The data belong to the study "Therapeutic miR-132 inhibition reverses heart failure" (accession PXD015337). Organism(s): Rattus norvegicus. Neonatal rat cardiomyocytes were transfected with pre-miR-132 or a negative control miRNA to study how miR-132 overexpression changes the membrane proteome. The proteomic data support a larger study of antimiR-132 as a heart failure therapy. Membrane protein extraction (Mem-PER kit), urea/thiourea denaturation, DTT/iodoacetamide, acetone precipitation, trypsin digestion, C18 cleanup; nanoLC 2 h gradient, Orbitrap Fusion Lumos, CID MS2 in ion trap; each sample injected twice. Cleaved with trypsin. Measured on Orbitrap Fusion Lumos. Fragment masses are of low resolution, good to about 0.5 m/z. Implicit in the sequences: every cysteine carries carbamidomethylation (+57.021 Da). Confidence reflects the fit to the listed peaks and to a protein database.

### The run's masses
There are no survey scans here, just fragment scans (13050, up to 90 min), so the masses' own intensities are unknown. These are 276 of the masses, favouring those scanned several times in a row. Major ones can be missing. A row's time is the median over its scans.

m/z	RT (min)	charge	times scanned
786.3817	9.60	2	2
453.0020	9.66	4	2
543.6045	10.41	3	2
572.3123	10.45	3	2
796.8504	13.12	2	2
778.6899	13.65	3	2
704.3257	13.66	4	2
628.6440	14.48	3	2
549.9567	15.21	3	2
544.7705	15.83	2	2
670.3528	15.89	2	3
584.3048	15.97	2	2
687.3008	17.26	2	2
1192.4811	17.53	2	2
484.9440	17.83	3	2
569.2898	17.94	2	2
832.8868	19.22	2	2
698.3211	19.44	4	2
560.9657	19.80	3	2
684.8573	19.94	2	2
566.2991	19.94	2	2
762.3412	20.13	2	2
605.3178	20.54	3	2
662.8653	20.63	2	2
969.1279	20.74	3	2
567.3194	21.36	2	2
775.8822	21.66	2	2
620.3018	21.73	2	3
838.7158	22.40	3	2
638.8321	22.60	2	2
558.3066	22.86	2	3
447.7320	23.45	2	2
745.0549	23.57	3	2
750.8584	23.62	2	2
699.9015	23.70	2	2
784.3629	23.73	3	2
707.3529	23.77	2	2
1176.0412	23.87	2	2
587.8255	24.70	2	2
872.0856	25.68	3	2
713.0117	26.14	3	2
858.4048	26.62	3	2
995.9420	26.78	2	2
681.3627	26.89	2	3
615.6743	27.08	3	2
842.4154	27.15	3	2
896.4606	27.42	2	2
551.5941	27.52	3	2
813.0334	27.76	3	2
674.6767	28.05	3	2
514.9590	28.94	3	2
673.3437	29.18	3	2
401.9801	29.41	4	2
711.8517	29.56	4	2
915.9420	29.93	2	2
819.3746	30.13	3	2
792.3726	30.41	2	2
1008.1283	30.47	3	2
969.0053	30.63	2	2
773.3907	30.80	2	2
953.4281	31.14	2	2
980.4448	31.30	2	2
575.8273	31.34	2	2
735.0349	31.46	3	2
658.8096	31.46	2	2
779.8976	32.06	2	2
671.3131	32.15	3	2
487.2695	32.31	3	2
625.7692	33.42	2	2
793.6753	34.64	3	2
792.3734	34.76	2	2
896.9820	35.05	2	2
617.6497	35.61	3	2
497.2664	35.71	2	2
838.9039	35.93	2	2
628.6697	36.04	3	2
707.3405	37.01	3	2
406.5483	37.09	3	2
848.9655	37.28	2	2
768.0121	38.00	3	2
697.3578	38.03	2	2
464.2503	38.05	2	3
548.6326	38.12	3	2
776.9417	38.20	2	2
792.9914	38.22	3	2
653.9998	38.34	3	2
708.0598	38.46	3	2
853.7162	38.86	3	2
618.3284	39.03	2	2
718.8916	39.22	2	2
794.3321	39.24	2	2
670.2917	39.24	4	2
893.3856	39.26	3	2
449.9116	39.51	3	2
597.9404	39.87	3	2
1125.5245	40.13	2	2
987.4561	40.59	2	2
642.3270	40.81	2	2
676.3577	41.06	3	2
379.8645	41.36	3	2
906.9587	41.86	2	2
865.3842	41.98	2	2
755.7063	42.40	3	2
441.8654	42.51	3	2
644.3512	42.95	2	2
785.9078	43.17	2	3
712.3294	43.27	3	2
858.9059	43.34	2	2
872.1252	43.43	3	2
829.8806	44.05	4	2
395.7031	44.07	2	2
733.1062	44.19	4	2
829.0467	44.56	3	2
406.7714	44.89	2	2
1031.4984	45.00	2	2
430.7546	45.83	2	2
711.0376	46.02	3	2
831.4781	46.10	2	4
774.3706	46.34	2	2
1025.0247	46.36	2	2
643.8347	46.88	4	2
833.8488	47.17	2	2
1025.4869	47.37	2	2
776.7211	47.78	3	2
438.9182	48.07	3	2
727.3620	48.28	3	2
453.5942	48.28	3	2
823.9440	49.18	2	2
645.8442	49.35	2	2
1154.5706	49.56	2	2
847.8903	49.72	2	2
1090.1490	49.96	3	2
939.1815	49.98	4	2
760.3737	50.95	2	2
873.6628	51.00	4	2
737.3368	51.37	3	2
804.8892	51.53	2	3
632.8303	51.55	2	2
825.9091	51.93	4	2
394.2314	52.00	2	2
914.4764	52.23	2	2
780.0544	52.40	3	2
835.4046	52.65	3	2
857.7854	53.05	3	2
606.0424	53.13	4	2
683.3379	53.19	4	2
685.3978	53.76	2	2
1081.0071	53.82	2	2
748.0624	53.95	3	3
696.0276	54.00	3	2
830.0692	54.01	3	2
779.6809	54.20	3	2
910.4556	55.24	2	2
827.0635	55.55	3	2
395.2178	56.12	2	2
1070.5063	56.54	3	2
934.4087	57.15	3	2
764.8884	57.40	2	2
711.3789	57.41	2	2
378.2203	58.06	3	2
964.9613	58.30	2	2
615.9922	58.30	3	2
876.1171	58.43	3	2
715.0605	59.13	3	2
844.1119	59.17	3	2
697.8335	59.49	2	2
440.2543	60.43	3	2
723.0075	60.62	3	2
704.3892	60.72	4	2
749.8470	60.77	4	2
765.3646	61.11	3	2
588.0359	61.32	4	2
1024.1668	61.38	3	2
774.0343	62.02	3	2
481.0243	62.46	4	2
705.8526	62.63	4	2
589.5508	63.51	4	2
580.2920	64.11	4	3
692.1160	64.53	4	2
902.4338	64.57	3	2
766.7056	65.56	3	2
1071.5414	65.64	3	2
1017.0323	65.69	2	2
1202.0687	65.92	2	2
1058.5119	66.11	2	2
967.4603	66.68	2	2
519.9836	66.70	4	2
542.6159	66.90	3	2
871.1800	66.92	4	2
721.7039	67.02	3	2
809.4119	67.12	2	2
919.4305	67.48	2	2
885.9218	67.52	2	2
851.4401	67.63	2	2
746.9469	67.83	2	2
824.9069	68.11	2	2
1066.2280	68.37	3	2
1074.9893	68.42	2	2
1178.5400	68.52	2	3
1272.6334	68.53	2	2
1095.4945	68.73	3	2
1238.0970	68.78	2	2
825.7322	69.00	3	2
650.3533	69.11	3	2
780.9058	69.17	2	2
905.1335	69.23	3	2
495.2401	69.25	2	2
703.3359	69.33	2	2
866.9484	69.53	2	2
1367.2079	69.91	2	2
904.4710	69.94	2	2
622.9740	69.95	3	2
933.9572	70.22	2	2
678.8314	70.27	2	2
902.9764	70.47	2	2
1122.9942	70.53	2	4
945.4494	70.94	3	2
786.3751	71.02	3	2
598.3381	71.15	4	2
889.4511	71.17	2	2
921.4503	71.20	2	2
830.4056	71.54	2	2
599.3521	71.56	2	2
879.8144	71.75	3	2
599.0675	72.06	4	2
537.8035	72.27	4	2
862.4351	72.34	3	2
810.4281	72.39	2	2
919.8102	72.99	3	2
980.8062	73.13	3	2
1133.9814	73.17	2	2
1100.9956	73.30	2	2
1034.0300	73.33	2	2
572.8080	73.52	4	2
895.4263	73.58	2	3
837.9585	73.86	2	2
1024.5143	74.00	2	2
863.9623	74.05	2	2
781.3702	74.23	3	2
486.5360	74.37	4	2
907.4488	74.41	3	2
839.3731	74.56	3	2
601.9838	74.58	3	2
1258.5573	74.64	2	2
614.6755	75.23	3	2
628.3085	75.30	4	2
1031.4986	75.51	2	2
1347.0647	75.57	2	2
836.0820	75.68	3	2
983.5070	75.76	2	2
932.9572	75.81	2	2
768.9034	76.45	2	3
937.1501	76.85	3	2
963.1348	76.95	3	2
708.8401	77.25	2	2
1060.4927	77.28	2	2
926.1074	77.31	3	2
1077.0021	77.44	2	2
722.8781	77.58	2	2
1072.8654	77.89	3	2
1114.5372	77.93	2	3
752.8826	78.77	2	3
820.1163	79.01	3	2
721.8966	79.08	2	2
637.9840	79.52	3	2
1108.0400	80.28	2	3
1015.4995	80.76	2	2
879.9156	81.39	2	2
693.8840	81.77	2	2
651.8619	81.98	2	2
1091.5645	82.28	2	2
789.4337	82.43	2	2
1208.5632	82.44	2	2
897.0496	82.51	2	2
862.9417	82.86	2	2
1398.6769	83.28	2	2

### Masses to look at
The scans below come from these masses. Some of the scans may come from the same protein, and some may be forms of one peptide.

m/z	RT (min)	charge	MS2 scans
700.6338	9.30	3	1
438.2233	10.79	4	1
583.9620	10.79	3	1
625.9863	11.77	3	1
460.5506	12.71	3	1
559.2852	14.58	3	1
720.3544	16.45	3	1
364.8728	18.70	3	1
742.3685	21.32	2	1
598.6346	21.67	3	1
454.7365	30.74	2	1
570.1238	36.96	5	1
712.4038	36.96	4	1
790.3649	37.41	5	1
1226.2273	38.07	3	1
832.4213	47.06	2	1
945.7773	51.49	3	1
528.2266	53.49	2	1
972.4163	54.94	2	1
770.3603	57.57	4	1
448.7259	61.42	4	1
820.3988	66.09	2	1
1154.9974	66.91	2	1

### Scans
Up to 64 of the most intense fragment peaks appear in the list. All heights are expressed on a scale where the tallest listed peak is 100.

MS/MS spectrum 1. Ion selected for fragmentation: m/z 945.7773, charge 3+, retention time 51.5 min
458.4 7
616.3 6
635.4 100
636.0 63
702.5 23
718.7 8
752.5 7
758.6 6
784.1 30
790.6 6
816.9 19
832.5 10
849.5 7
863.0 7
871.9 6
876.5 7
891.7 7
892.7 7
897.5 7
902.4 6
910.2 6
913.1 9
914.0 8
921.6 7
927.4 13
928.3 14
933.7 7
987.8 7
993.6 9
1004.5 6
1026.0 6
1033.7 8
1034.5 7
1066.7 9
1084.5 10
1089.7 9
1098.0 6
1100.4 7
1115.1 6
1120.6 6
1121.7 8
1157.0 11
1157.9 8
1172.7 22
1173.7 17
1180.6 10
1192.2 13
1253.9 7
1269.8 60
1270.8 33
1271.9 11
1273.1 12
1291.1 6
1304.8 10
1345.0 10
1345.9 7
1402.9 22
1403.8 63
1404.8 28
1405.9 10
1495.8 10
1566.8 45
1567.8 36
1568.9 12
Labelled peaks:
mz,ion
876.5,y7
1004.5,y8 +Q
1172.7,y10 +PA
1269.8,y11 +P
635.4,y11^2+
892.7,y16^2+
1253.9,y22^2+
902.4,y24^3+ +PT
1180.6,b10
1495.8,b13 +DAE
1566.8,b14 +A
784.1,b14^2+
832.5,b15^2+ +P
1173.7,y10 iso1
1270.8,y11 iso1
1567.8,b14 iso1
Peptide matches: {"MPTFESEETKDAEAPPAQNSQLTWK": 0.90}
From: Striatin-3 (Strn3, P58405)

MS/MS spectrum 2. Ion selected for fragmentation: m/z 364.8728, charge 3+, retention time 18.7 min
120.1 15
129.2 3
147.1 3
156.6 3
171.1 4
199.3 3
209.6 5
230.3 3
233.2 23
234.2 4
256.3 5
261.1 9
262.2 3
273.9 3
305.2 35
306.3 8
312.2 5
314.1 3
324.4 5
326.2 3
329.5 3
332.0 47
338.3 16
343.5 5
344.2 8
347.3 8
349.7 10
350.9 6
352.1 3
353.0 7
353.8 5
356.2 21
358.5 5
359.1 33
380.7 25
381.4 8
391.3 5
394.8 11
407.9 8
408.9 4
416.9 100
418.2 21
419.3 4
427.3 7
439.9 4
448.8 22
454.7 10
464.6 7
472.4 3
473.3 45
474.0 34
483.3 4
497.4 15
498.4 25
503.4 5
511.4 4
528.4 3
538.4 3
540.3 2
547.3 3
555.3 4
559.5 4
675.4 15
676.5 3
Labelled peaks:
mz,ion
147.1,y1 +K
305.2,y3 +GT
547.3,y5 +EI
416.9,y7^2+ +RE
473.3,y8^2+ +L
261.1,b2 +FL
675.4,b5 +REE
338.3,b5^2+
394.8,b6^2+ +I
474.0,b8^2+ +GT
233.2,a2
359.1,precursor-H2O^3+
120.1,immonium F
Peptide matches: {"FLREEIGTK": 0.99}
From: Vascular cell adhesion protein 1 (Vcam1, P29534)

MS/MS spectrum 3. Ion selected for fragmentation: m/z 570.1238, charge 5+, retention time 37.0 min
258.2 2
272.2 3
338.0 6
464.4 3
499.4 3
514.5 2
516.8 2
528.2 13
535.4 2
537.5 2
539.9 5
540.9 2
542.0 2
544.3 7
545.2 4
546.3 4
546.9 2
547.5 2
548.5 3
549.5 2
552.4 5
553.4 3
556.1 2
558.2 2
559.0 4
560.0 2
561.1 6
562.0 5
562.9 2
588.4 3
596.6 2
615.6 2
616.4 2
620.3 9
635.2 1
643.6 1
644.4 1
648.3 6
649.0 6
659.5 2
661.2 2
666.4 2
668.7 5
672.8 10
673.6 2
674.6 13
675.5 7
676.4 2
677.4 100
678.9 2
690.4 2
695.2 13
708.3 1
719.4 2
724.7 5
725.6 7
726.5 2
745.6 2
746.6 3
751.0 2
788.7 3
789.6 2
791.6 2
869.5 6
Labelled peaks:
mz,ion
464.4,y4
674.6,y6 +PL
499.4,b5
675.5,y6 iso1
Peptide matches: {"AADLQVQVTREPQKKPAPSQPLLFGK": 0.90}
From: Branched-chain-amino-acid aminotransferase, mitochondrial (Bcat2, O35854)

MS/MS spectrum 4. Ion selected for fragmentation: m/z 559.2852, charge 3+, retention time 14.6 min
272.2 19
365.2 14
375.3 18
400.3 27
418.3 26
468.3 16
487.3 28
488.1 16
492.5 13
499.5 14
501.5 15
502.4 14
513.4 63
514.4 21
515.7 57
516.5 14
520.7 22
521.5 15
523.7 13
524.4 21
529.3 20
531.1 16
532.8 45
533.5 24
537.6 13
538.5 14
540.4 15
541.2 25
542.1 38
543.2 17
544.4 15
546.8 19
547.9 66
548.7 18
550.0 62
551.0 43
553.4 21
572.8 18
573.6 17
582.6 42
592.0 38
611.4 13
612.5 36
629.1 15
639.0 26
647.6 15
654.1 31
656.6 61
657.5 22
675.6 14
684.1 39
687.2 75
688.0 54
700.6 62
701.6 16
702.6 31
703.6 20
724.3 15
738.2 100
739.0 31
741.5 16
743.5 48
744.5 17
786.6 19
Labelled peaks:
mz,ion
272.2,y2 +PR
400.3,y3 +Q
513.4,y4 +I
612.5,y5 +V
741.5,y6 +E
499.5,y8^2+ +KQ
592.0,y10^2+ +GQ
656.6,y11^2+ +E
738.2,y12^2+ +Y
365.2,b3 +NSY
468.3,b8^2+
532.8,b9^2+ +E
582.6,b10^2+ +V
639.0,b11^2+ +I
514.4,y4 iso1
Peptide matches: {"NSYEGQKQEVIQPR": 0.99}
From: Trimethyllysine dioxygenase, mitochondrial (Tmlhe, Q91ZW6)

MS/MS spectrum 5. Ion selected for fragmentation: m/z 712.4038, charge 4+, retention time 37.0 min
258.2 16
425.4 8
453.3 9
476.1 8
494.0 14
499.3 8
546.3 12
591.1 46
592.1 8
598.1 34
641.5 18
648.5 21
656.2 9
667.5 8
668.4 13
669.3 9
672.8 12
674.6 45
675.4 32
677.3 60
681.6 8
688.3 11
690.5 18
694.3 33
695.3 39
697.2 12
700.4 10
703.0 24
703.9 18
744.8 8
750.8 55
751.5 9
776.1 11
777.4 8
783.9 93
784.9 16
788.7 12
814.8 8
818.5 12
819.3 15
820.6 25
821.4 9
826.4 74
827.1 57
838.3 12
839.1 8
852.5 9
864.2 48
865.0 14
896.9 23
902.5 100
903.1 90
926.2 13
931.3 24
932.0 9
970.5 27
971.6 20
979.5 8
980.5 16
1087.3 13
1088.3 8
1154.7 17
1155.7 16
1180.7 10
Labelled peaks:
mz,ion
674.6,y6
494.0,y9^2+ +PSQ
1154.7,y11 +PA
818.5,y15^2+
546.3,y15^3+
750.8,y20^3+
783.9,y21^3+ +V
826.4,y22^3+ +Q
864.2,y23^3+ +L
902.5,y24^3+ +D
258.2,b3 +AAD
499.3,b5 +LQ
931.3,b17^2+
979.5,b18^2+ +P
1087.3,b20^2+ +SQ
1155.7,y11 iso1
Peptide matches: {"AADLQVQVTREPQKKPAPSQPLLFGK": 0.90}
From: Branched-chain-amino-acid aminotransferase, mitochondrial (Bcat2, O35854)

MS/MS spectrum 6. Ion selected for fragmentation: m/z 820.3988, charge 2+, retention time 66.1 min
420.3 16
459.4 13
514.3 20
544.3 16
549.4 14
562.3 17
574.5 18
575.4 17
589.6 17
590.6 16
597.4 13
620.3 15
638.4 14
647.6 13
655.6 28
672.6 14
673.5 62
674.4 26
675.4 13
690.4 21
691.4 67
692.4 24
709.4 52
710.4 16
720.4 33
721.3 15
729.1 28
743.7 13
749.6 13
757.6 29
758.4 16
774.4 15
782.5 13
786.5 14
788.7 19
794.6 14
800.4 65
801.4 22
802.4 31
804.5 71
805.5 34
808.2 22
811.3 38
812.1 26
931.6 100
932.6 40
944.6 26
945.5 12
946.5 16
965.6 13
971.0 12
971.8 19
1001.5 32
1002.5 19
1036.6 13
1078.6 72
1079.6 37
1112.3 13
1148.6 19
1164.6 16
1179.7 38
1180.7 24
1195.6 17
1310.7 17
Labelled peaks:
mz,ion
420.3,y4
549.4,y5 +E
620.3,y6 +A
931.6,y9 +IPT
1078.6,y10 +F
1179.7,y11 +T
1310.7,y12 +M
720.4,y13^2+ +E
562.3,b5
709.4,b6 +F
544.3,b5-H2O
691.4,b6-H2O
804.5,b7-H2O
811.3,precursor-H2O^2+
692.4,b6-H2O iso1
710.4,b6 iso1
805.5,b7-H2O iso1
932.6,y9 iso1
1079.6,y10 iso1
1180.7,y11 iso1
Peptide matches: {"SLEMTFIPTAEDTGK": 0.99}
From: Vascular cell adhesion protein 1 (Vcam1, P29534)

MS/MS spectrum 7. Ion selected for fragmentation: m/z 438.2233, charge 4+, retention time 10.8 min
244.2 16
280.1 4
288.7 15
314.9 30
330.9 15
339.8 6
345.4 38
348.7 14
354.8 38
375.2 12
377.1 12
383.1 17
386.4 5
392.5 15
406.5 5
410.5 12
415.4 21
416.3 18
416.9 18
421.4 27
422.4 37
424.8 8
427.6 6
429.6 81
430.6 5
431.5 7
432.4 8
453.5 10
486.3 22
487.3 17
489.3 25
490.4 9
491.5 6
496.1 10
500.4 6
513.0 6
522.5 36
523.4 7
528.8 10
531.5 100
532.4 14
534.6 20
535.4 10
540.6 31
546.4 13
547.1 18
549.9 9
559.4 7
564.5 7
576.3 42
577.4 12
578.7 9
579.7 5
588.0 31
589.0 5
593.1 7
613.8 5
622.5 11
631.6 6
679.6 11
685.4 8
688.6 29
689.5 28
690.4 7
Labelled peaks:
mz,ion
244.2,y2 +PK
375.2,y3 +M
489.3,y4 +N
576.3,y5 +S
345.4,y6^2+ +L
431.5,y8^2+ +TA
486.3,b4
496.1,b8^2+
531.5,b9^2+ +A
354.8,b9^3+
588.0,b10^2+ +L
688.6,b12^2+ +SN
522.5,b9-H2O^2+
422.4,y11^3+ or y8-H2O^2+
490.4,y4 iso1
577.4,y5 iso1
Peptide matches: {"ITRDEHHTALSNMPK": 0.99}
From: Leucyl-cystinyl aminopeptidase (Lnpep, P97629)

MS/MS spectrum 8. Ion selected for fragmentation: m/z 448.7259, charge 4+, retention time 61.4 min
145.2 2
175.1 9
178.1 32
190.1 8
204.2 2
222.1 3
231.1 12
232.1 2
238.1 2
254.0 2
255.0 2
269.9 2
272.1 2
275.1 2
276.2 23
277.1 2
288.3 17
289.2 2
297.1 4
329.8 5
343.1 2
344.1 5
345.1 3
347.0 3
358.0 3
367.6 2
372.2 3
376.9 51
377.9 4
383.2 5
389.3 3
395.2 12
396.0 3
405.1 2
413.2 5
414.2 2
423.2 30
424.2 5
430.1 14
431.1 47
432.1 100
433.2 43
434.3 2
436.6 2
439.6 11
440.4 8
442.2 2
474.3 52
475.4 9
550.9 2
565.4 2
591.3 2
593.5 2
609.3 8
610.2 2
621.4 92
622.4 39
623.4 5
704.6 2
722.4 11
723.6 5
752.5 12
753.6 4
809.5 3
Labelled peaks:
mz,ion
175.1,y1 +R
423.2,y8^2+
474.3,b8^2+
609.3,b11^2+ +APT
809.5,b15^2+
Peptide matches: {"(+42.01)-MSSNSNKRAPTTATQR": 0.90}
From: Ubiquitin-conjugating enzyme E2 J2 (Ube2j2, A0A0G2K8C5)

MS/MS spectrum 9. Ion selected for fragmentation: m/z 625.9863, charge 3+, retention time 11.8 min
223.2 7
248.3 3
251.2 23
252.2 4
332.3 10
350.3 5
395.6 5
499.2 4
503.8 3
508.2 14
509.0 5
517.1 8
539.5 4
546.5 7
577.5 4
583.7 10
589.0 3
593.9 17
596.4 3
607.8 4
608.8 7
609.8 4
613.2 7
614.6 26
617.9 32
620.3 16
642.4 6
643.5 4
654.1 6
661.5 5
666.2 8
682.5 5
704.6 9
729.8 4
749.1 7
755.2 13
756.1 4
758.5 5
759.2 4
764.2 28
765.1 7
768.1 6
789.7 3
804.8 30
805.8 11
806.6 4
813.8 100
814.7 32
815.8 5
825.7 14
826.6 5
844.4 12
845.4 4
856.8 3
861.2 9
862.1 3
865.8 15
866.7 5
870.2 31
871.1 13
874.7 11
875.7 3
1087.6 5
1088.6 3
Labelled peaks:
mz,ion
248.3,y2 +TK
546.5,y5 +GKL
661.5,y6 +D
789.7,y7 +K
517.1,y9^2+ +QD
617.9,y11^2+ +SD
682.5,y12^2+ +E
764.2,y13^2+ +Y
813.8,y14^2+ +V
870.2,y15^2+ +L
251.2,b2 +HL
350.3,b3 +V
642.4,b5 +YE
844.4,b7 +SD
1087.6,b9 +QD
666.2,b11^2+ +KD
758.5,b13^2+ +GK
865.8,b15^2+ +LT
332.3,b3-H2O
223.2,a2
620.3,precursor-H2O^3+
845.4,b7 iso1
1088.6,b9 iso1
Peptide matches: {"HLVYESDQDKDGKLTK": 0.99}
From: Calumenin (Calu, G3V6S3)

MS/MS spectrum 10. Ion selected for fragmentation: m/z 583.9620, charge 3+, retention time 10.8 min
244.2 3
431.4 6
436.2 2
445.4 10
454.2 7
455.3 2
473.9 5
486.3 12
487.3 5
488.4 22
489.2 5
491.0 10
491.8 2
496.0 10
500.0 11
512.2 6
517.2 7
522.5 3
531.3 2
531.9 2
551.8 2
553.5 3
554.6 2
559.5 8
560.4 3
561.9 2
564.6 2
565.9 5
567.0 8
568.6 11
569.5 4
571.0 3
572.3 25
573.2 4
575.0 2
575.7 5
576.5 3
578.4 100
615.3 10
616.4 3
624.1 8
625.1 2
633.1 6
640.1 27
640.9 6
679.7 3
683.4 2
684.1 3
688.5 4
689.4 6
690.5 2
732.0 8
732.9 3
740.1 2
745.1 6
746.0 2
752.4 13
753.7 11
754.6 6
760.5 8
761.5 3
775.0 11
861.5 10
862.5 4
Same neutral mass as scan 7, at another charge and at about the same time. Recurring here: scan 7's b4, b8^2+, b9^2+, b12^2+, y2 and y8^2+.
Labelled peaks:
mz,ion
244.2,y2 +PK
689.4,y6
760.5,y7 +A
861.5,y8 +T
431.4,y8^2+
500.0,y9^2+ +H
568.6,y10^2+ +H
486.3,b4
615.3,b5 +E
752.4,b6 +H
445.4,b7^2+ +H
496.0,b8^2+ +T
531.3,b9^2+ +A
688.5,b12^2+ +LSN
491.0,y9-H2O^2+
559.5,y10-H2O^2+
624.1,y11-H2O^2+
578.4,precursor-H2O^3+
487.3,b4 iso1
616.4,b5 iso1
761.5,y7 iso1
862.5,y8 iso1
Peptide matches: {"ITRDEHHTALSNMPK": 0.99}
From: Leucyl-cystinyl aminopeptidase (Lnpep, P97629)

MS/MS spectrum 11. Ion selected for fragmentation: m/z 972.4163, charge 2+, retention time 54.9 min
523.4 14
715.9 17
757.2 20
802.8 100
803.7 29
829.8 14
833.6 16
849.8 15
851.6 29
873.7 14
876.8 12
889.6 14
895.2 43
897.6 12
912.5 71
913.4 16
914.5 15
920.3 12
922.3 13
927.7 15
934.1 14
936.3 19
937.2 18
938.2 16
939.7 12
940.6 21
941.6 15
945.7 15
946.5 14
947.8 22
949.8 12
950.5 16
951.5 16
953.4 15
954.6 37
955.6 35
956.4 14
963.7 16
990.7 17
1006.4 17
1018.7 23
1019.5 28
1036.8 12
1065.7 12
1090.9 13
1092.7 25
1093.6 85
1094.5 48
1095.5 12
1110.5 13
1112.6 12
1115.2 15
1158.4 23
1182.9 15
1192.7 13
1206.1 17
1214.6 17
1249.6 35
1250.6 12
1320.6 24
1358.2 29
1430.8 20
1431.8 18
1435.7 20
Labelled peaks:
mz,ion
1006.4,y8
1093.6,y9 +S
1192.7,y10 +V
1249.6,y11 +G
1320.6,y12 +A
1435.7,y13 +D
873.7,y15^2+ +YF
851.6,b8
963.7,precursor-H2O^2+
1094.5,y9 iso1
1250.6,y11 iso1
Peptide matches: {"TPYFDAGVSCADQEMPR": 0.99}
From: Nectin cell adhesion molecule 2 (Nectin2, Q5FVC5)

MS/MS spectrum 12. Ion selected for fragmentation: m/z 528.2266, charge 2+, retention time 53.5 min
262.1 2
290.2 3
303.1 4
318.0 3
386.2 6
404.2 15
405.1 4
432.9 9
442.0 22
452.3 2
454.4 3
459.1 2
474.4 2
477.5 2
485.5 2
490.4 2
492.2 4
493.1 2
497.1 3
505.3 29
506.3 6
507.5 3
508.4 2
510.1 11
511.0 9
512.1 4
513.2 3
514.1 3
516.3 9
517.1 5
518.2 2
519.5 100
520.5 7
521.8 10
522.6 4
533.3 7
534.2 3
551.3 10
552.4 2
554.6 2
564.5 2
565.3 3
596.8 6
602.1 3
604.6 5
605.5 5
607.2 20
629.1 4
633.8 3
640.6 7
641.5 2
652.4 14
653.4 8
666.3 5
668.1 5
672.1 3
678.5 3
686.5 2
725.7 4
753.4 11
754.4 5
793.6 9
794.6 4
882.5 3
Labelled peaks:
mz,ion
290.2,y2 +DR
505.3,y4 +TN
753.4,y6 +TF
882.5,y7 +E
442.0,y7^2+
303.1,b2 +(+42.01)-ME
551.3,b4 +TF
432.9,y7-H2O^2+
533.3,b4-H2O
404.2,b3 or y3
652.4,y5 or b5
519.5,precursor-H2O^2+
506.3,y4 iso1
534.2,b4-H2O iso1
552.4,b4 iso1
754.4,y6 iso1
Peptide matches: {"(+42.01)-METFTNDR": 0.99}
From: Leucyl-cystinyl aminopeptidase (Lnpep, P97629)

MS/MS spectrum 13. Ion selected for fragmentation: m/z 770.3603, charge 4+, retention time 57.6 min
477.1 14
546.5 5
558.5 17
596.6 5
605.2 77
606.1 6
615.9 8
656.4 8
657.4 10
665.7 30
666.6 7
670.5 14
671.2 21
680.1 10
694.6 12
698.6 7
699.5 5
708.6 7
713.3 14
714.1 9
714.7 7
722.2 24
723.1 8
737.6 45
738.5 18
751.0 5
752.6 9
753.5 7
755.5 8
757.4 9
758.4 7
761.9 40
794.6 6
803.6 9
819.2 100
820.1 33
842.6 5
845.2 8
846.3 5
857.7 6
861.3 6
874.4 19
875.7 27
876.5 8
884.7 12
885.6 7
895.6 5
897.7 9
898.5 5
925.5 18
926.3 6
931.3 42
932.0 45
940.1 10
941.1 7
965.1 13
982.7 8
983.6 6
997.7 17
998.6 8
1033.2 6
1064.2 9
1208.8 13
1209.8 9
Labelled peaks:
mz,ion
605.2,y5
558.5,y9^2+
615.9,y10^2+ +D
680.1,y11^2+ +Q
737.6,y12^2+ +D
819.2,y13^2+ +Y
875.7,y14^2+ +L
940.1,y15^2+ +E
997.7,y16^2+ +D
1033.2,y17^2+ +A
897.7,y23^3+
931.3,y24^3+ +T
965.1,y25^3+ +T
722.2,b13^2+
803.6,b14^2+ +Y
982.7,b17^2+ +DQD
1064.2,b18^2+ +Y
665.7,y16^3+ or b12^2+
606.1,y5 iso1
Peptide matches: {"WTTAPKPTMADELYDQDYPIHSVEDR": 0.99}
From: Glycine amidinotransferase, mitochondrial (Gatm, P50442)

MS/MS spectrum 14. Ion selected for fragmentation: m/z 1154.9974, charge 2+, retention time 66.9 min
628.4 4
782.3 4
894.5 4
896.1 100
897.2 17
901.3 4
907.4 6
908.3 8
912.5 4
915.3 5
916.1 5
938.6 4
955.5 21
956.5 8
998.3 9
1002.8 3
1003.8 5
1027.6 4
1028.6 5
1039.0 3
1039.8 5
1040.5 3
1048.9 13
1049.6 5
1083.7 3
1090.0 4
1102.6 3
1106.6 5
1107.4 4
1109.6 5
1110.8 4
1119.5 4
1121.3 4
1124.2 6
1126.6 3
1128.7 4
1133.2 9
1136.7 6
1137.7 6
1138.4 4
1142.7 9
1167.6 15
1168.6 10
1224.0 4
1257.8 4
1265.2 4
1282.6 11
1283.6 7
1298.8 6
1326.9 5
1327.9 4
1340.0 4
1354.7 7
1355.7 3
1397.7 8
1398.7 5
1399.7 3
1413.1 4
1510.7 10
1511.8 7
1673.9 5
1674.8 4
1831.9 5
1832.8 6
Labelled peaks:
mz,ion
628.4,y5
955.5,y8 +PDD
1167.6,y10 +PD
1282.6,y11 +D
1397.7,y12 +D
1510.7,y13 +L
1831.9,y16 +GTY
998.3,y17^2+ +Y
1048.9,y18^2+ +T
912.5,b8
1027.6,b9 +D
1142.7,b10 +D
1354.7,b12 +PD
894.5,b8-H2O
956.5,y8 iso1
1168.6,y10 iso1
1283.6,y11 iso1
1355.7,b12 iso1
1398.7,y12 iso1
1511.8,y13 iso1
1832.8,y16 iso1
Peptide matches: {"NVTYGTYLDDPDPDDGFNYK": 0.98}
From: a variant or close relative of Calumenin (Calu, G3V6S3)

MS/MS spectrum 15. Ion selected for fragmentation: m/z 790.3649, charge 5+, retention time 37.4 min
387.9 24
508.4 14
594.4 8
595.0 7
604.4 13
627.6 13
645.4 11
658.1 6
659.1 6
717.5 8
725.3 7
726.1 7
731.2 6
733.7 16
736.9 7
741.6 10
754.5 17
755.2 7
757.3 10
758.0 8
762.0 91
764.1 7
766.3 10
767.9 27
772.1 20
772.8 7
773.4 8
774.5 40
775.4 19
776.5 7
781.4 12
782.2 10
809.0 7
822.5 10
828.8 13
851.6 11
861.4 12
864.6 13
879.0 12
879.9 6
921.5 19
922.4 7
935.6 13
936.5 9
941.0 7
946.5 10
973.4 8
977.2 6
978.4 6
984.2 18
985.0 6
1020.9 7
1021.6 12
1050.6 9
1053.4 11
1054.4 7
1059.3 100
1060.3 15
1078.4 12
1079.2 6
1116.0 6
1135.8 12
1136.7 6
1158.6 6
Labelled peaks:
mz,ion
604.4,y6
717.5,y7 +L
864.6,y8 +F
935.6,y9 +A
1050.6,y10 +D
594.4,y11^2+ +H
733.7,y13^2+ +YD
1135.8,y20^2+
879.0,y23^3+ +KVH
946.5,y25^3+ +SD
508.4,b4
645.4,b5 +H
774.5,b6 +E
387.9,b6^2+
828.8,b21^3+
921.5,y16^2+ or b23^3+
775.4,b6 iso1
936.5,y9 iso1
Peptide matches: {"DRVHHEPQLSDKVHNDAQNFDYDHDAFLGAEEAK": 0.99}
From: Calumenin (Calu, G3V6S3)

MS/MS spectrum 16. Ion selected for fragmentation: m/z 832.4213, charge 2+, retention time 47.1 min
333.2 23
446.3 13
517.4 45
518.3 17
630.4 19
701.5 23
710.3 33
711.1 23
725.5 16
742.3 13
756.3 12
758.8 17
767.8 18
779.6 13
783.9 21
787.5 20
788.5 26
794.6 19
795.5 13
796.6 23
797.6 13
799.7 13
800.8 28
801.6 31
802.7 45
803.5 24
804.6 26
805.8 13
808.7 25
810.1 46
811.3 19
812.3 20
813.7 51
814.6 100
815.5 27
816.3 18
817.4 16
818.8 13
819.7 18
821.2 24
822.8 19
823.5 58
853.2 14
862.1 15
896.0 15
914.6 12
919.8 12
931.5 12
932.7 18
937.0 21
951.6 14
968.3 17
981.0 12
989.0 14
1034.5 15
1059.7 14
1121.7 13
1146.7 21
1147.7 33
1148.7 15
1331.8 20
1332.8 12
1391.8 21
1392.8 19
Labelled peaks:
mz,ion
333.2,y3 +ASR
446.3,y4 +I
517.4,y5 +A
630.4,y6 +I
701.5,y7 +A
802.7,y8 +T
931.5,y9 +E
1059.7,y10 +Q
1146.7,y11 +S
710.3,y14^2+ +TGD
518.3,b5
1034.5,b10
1147.7,b11 +I
1331.8,b13 +AI
914.6,y9-NH3
823.5,precursor-H2O^2+
803.5,y8 iso1
1148.7,b11 iso1
1332.8,b13 iso1
Peptide matches: {"MITGDSQETAIAIASR": 0.99}
From: Calcium-transporting ATPase type 2C member 1 (Atp2c1, Q64566)

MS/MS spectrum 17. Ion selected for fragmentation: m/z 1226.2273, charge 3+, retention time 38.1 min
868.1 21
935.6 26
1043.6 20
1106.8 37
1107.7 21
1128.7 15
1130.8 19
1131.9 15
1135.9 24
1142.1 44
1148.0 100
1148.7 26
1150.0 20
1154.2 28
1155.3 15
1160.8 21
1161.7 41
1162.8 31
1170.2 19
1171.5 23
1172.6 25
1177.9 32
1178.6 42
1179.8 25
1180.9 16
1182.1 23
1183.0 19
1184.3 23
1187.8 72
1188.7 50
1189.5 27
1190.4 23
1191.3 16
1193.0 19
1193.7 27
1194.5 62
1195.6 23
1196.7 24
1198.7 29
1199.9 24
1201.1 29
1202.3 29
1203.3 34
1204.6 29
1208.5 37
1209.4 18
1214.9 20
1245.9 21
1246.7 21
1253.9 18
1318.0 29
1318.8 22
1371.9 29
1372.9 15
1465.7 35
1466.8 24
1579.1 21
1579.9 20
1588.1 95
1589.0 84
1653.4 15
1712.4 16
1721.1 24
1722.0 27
Labelled peaks:
mz,ion
935.6,y9
1187.8,y11 +HD
1465.7,y13 +YD
1135.9,y20^2+
1253.9,y22^2+ +VH
1318.0,y23^2+ +K
1588.1,y28^2+
1721.1,y30^2+ +HE
1043.6,b9
1171.5,b10 +K
1106.8,b19^2+
1245.9,b21^2+ +YD
1371.9,b23^2+ +HD
1177.9,b31^3+
1188.7,y11 iso1
1466.8,y13 iso1
Peptide matches: {"VHHEPQLSDKVHNDAQNFDYDHDAFLGAEEAK": 0.90}
From: Calumenin (Calu, G3V6S3)

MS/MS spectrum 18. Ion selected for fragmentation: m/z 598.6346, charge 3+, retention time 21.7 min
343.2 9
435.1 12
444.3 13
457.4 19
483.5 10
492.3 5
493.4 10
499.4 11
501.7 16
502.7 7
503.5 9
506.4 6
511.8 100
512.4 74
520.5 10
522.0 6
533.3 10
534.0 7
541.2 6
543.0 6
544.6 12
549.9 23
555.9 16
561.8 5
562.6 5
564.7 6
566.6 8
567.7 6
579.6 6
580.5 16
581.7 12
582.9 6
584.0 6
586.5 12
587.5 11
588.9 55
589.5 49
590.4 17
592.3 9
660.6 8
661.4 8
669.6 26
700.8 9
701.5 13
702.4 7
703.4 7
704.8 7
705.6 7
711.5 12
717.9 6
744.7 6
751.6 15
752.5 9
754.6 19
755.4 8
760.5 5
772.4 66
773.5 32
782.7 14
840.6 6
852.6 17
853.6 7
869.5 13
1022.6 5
Labelled peaks:
mz,ion
457.4,y4
1022.6,y10
511.8,y10^2+
589.5,y12^2+ +GV
840.6,y16^2+
772.4,b8
869.5,b9 +P
669.6,b14^2+
717.9,b15^2+ +P
343.2,y3-NH3
435.1,y8^2+ or b9^2+
773.5,b8 iso1
Peptide matches: {"GGREESGVPGPNSLPANR": 0.90}
From: Equilibrative nucleoside transporter 1 (Slc29a1, O54698)

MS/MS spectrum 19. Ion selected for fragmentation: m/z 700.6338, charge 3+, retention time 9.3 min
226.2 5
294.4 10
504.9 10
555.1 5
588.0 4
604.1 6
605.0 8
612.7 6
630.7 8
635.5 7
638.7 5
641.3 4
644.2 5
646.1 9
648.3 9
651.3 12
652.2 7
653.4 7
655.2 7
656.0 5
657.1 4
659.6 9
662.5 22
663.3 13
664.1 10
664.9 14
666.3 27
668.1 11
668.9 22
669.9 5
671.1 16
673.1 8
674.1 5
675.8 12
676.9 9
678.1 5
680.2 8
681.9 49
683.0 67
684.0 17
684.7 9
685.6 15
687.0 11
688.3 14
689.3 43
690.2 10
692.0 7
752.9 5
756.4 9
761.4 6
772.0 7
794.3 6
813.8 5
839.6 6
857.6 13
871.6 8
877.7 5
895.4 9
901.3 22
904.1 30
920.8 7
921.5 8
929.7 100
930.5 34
Labelled peaks:
mz,ion
294.4,y2 +FK
651.3,y5 +NNE
871.6,y7 +GY
813.8,y14^2+
857.6,y15^2+ +S
901.3,y16^2+ +S
929.7,y17^2+ +G
904.1,b17^2+
504.9,y8^2+ or y13^3+
Peptide matches: {"NKGSSNCEGGTHGYNNEFK": 0.99}
From: Ectonucleotide pyrophosphatase/phosphodiesterase family member 3 (Enpp3, P97675)

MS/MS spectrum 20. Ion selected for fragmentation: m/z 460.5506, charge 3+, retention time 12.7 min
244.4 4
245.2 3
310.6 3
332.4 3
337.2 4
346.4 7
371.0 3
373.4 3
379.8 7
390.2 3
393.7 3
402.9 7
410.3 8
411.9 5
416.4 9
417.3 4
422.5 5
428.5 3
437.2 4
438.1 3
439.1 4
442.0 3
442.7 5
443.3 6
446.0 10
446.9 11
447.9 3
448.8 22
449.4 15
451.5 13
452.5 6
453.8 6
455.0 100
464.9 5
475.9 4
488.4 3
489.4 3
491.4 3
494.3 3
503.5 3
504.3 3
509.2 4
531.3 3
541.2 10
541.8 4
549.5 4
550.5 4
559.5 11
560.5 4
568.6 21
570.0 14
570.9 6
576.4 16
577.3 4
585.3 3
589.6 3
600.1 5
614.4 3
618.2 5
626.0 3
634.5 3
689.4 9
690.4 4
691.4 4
Labelled peaks:
mz,ion
576.4,y5
689.4,y6 +L
568.6,y10^2+ or b10^2+
455.0,precursor-H2O^3+
577.3,y5 iso1
690.4,y6 iso1
Peptide matches: {"DEHHTALSNMPK": 0.99}
From: Leucyl-cystinyl aminopeptidase (Lnpep, P97629)

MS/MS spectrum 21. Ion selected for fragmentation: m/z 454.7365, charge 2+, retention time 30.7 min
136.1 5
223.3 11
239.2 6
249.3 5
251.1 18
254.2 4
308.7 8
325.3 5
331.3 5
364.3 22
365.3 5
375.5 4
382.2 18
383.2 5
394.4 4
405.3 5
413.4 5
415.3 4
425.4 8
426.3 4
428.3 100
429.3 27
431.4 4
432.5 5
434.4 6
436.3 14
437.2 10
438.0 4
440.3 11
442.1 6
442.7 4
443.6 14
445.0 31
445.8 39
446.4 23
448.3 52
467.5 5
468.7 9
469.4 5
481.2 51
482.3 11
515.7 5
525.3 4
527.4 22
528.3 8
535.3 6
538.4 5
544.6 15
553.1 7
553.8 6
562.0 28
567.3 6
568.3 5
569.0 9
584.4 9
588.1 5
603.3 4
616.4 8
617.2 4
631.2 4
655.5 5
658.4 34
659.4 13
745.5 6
Labelled peaks:
mz,ion
331.3,y3 +VGR
428.3,y4 +P
527.4,y5 +V
658.4,y6 +M
745.5,y7 +S
251.1,b2 +YS
382.2,b3 +M
481.2,b4 +V
364.3,b3-H2O or y7-H2O^2+
445.8,precursor-H2O^2+
383.2,b3 iso1
429.3,y4 iso1
482.3,b4 iso1
528.3,y5 iso1
Peptide matches: {"YSMVPVGR": 0.99}
From: Nectin cell adhesion molecule 2 (Nectin2, Q5FVC5)

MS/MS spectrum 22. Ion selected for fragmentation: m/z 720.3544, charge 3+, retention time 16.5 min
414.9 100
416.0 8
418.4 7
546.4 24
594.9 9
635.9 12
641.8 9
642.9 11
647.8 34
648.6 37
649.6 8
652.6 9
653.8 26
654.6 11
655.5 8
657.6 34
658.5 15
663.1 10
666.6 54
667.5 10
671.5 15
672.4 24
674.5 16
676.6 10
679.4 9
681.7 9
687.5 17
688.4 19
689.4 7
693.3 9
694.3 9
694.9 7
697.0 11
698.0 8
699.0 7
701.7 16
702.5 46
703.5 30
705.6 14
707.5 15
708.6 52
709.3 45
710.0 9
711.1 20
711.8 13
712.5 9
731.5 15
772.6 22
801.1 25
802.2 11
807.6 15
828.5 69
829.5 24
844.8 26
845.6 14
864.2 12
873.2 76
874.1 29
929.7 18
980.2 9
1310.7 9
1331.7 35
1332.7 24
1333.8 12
Labelled peaks:
mz,ion
418.4,y4
546.4,y6 +GA
674.5,y8 +GA
731.5,y9 +G
828.5,y10 +P
414.9,y10^2+
679.4,y16^2+
772.6,y18^2+ +GE
801.1,y19^2+ +G
844.8,y20^2+ +S
873.2,y21^2+ +G
929.7,y22^2+ +L
980.2,y23^2+ +T
1331.7,b15
666.6,b15^2+
807.6,b19^2+
657.6,b15-H2O^2+
829.5,y10 iso1
1332.7,b15 iso1
Peptide matches: {"LSTLGSGGERGGDGSPGGAGATAAR": 0.99}
From: Membrane-associated progesterone receptor component 2 (Pgrmc2, Q5XIU9)

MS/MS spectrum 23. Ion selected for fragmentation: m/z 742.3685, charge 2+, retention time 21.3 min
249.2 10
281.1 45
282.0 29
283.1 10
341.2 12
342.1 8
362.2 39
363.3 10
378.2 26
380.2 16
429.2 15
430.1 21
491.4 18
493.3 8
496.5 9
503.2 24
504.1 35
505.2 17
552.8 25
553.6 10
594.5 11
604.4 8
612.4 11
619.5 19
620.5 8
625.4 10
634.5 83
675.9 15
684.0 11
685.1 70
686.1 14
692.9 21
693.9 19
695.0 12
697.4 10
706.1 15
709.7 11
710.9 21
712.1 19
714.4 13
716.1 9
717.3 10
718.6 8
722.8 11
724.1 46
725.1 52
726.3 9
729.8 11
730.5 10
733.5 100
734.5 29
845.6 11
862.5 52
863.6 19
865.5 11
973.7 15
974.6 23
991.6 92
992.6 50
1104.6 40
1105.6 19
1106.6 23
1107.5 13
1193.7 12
Labelled peaks:
mz,ion
378.2,y4
491.4,y5 +L
619.5,y6 +K
862.5,y8 +NE
991.6,y9 +E
496.5,y9^2+
1104.6,y10 +I
552.8,y10^2+
634.5,y11^2+ +Y
685.1,y12^2+ +T
380.2,b3 +DTY
493.3,b4 +I
865.5,b7 +ENE
1106.6,b9 +KL
1193.7,b10 +S
362.2,b3-H2O
733.5,precursor-H2O^2+
363.3,b3-H2O iso1
620.5,y6 iso1
863.6,y8 iso1
992.6,y9 iso1
1105.6,y10 iso1
1107.5,b9 iso1
Peptide matches: {"DTYIENEKLSSGK": 0.99}
From: Dolichyl-diphosphooligosaccharide--protein glycosyltransferase subunit 1 (Rpn1, P07153)

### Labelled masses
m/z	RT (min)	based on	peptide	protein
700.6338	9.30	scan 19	NKGSSNCEGGTHGYNNEFK	Enpp3
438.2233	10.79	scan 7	ITRDEHHTALSNMPK	Lnpep
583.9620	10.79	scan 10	ITRDEHHTALSNMPK	Lnpep
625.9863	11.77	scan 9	HLVYESDQDKDGKLTK	Calu
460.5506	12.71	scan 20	DEHHTALSNMPK	Lnpep
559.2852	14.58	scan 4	NSYEGQKQEVIQPR	Tmlhe
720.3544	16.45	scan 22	LSTLGSGGERGGDGSPGGAGATAAR	Pgrmc2
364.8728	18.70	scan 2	FLREEIGTK	Vcam1
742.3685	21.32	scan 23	DTYIENEKLSSGK	Rpn1
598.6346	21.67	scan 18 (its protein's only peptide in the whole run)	GGREESGVPGPNSLPANR	Slc29a1 (rests on one peptide)
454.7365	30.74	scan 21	YSMVPVGR	Nectin2
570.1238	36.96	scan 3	AADLQVQVTREPQKKPAPSQPLLFGK	Bcat2
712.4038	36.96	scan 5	AADLQVQVTREPQKKPAPSQPLLFGK	Bcat2
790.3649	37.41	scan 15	DRVHHEPQLSDKVHNDAQNFDYDHDAFLGAEEAK	Calu
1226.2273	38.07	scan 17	VHHEPQLSDKVHNDAQNFDYDHDAFLGAEEAK	Calu
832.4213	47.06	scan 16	MITGDSQETAIAIASR	Atp2c1
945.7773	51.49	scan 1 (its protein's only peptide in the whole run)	MPTFESEETKDAEAPPAQNSQLTWK	Strn3 (rests on one peptide)
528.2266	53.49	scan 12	(+42.01)-METFTNDR	Lnpep
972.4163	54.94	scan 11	TPYFDAGVSCADQEMPR	Nectin2
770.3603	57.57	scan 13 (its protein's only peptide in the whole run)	WTTAPKPTMADELYDQDYPIHSVEDR	Gatm (rests on one peptide)
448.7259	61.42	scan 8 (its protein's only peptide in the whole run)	(+42.01)-MSSNSNKRAPTTATQR	Ube2j2 (rests on one peptide)
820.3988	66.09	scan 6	SLEMTFIPTAEDTGK	Vcam1
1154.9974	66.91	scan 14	NVTYGTYLDDPDPDDGFNYK	a variant or close relative of Calu

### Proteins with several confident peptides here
- Scans 2 and 6: 2 peptides of Vascular cell adhesion protein 1 (Vcam1, P29534). These scans cover residues 451-459 and 465-479 of its 739 residues.
- Scans 7, 10, 12 and 20: 3 peptides of Leucyl-cystinyl aminopeptidase (Lnpep, P97629). These scans cover residues 1-8 and 319-333 of its 1025 residues.
- Scans 9, 14, 15 and 17: 4 peptides of Calumenin (Calu, G3V6S3) or of its close relatives.
- Scans 11 and 21: 2 peptides of Nectin cell adhesion molecule 2 (Nectin2, Q5FVC5). These scans cover residues 214-221 and 428-444 of its 530 residues.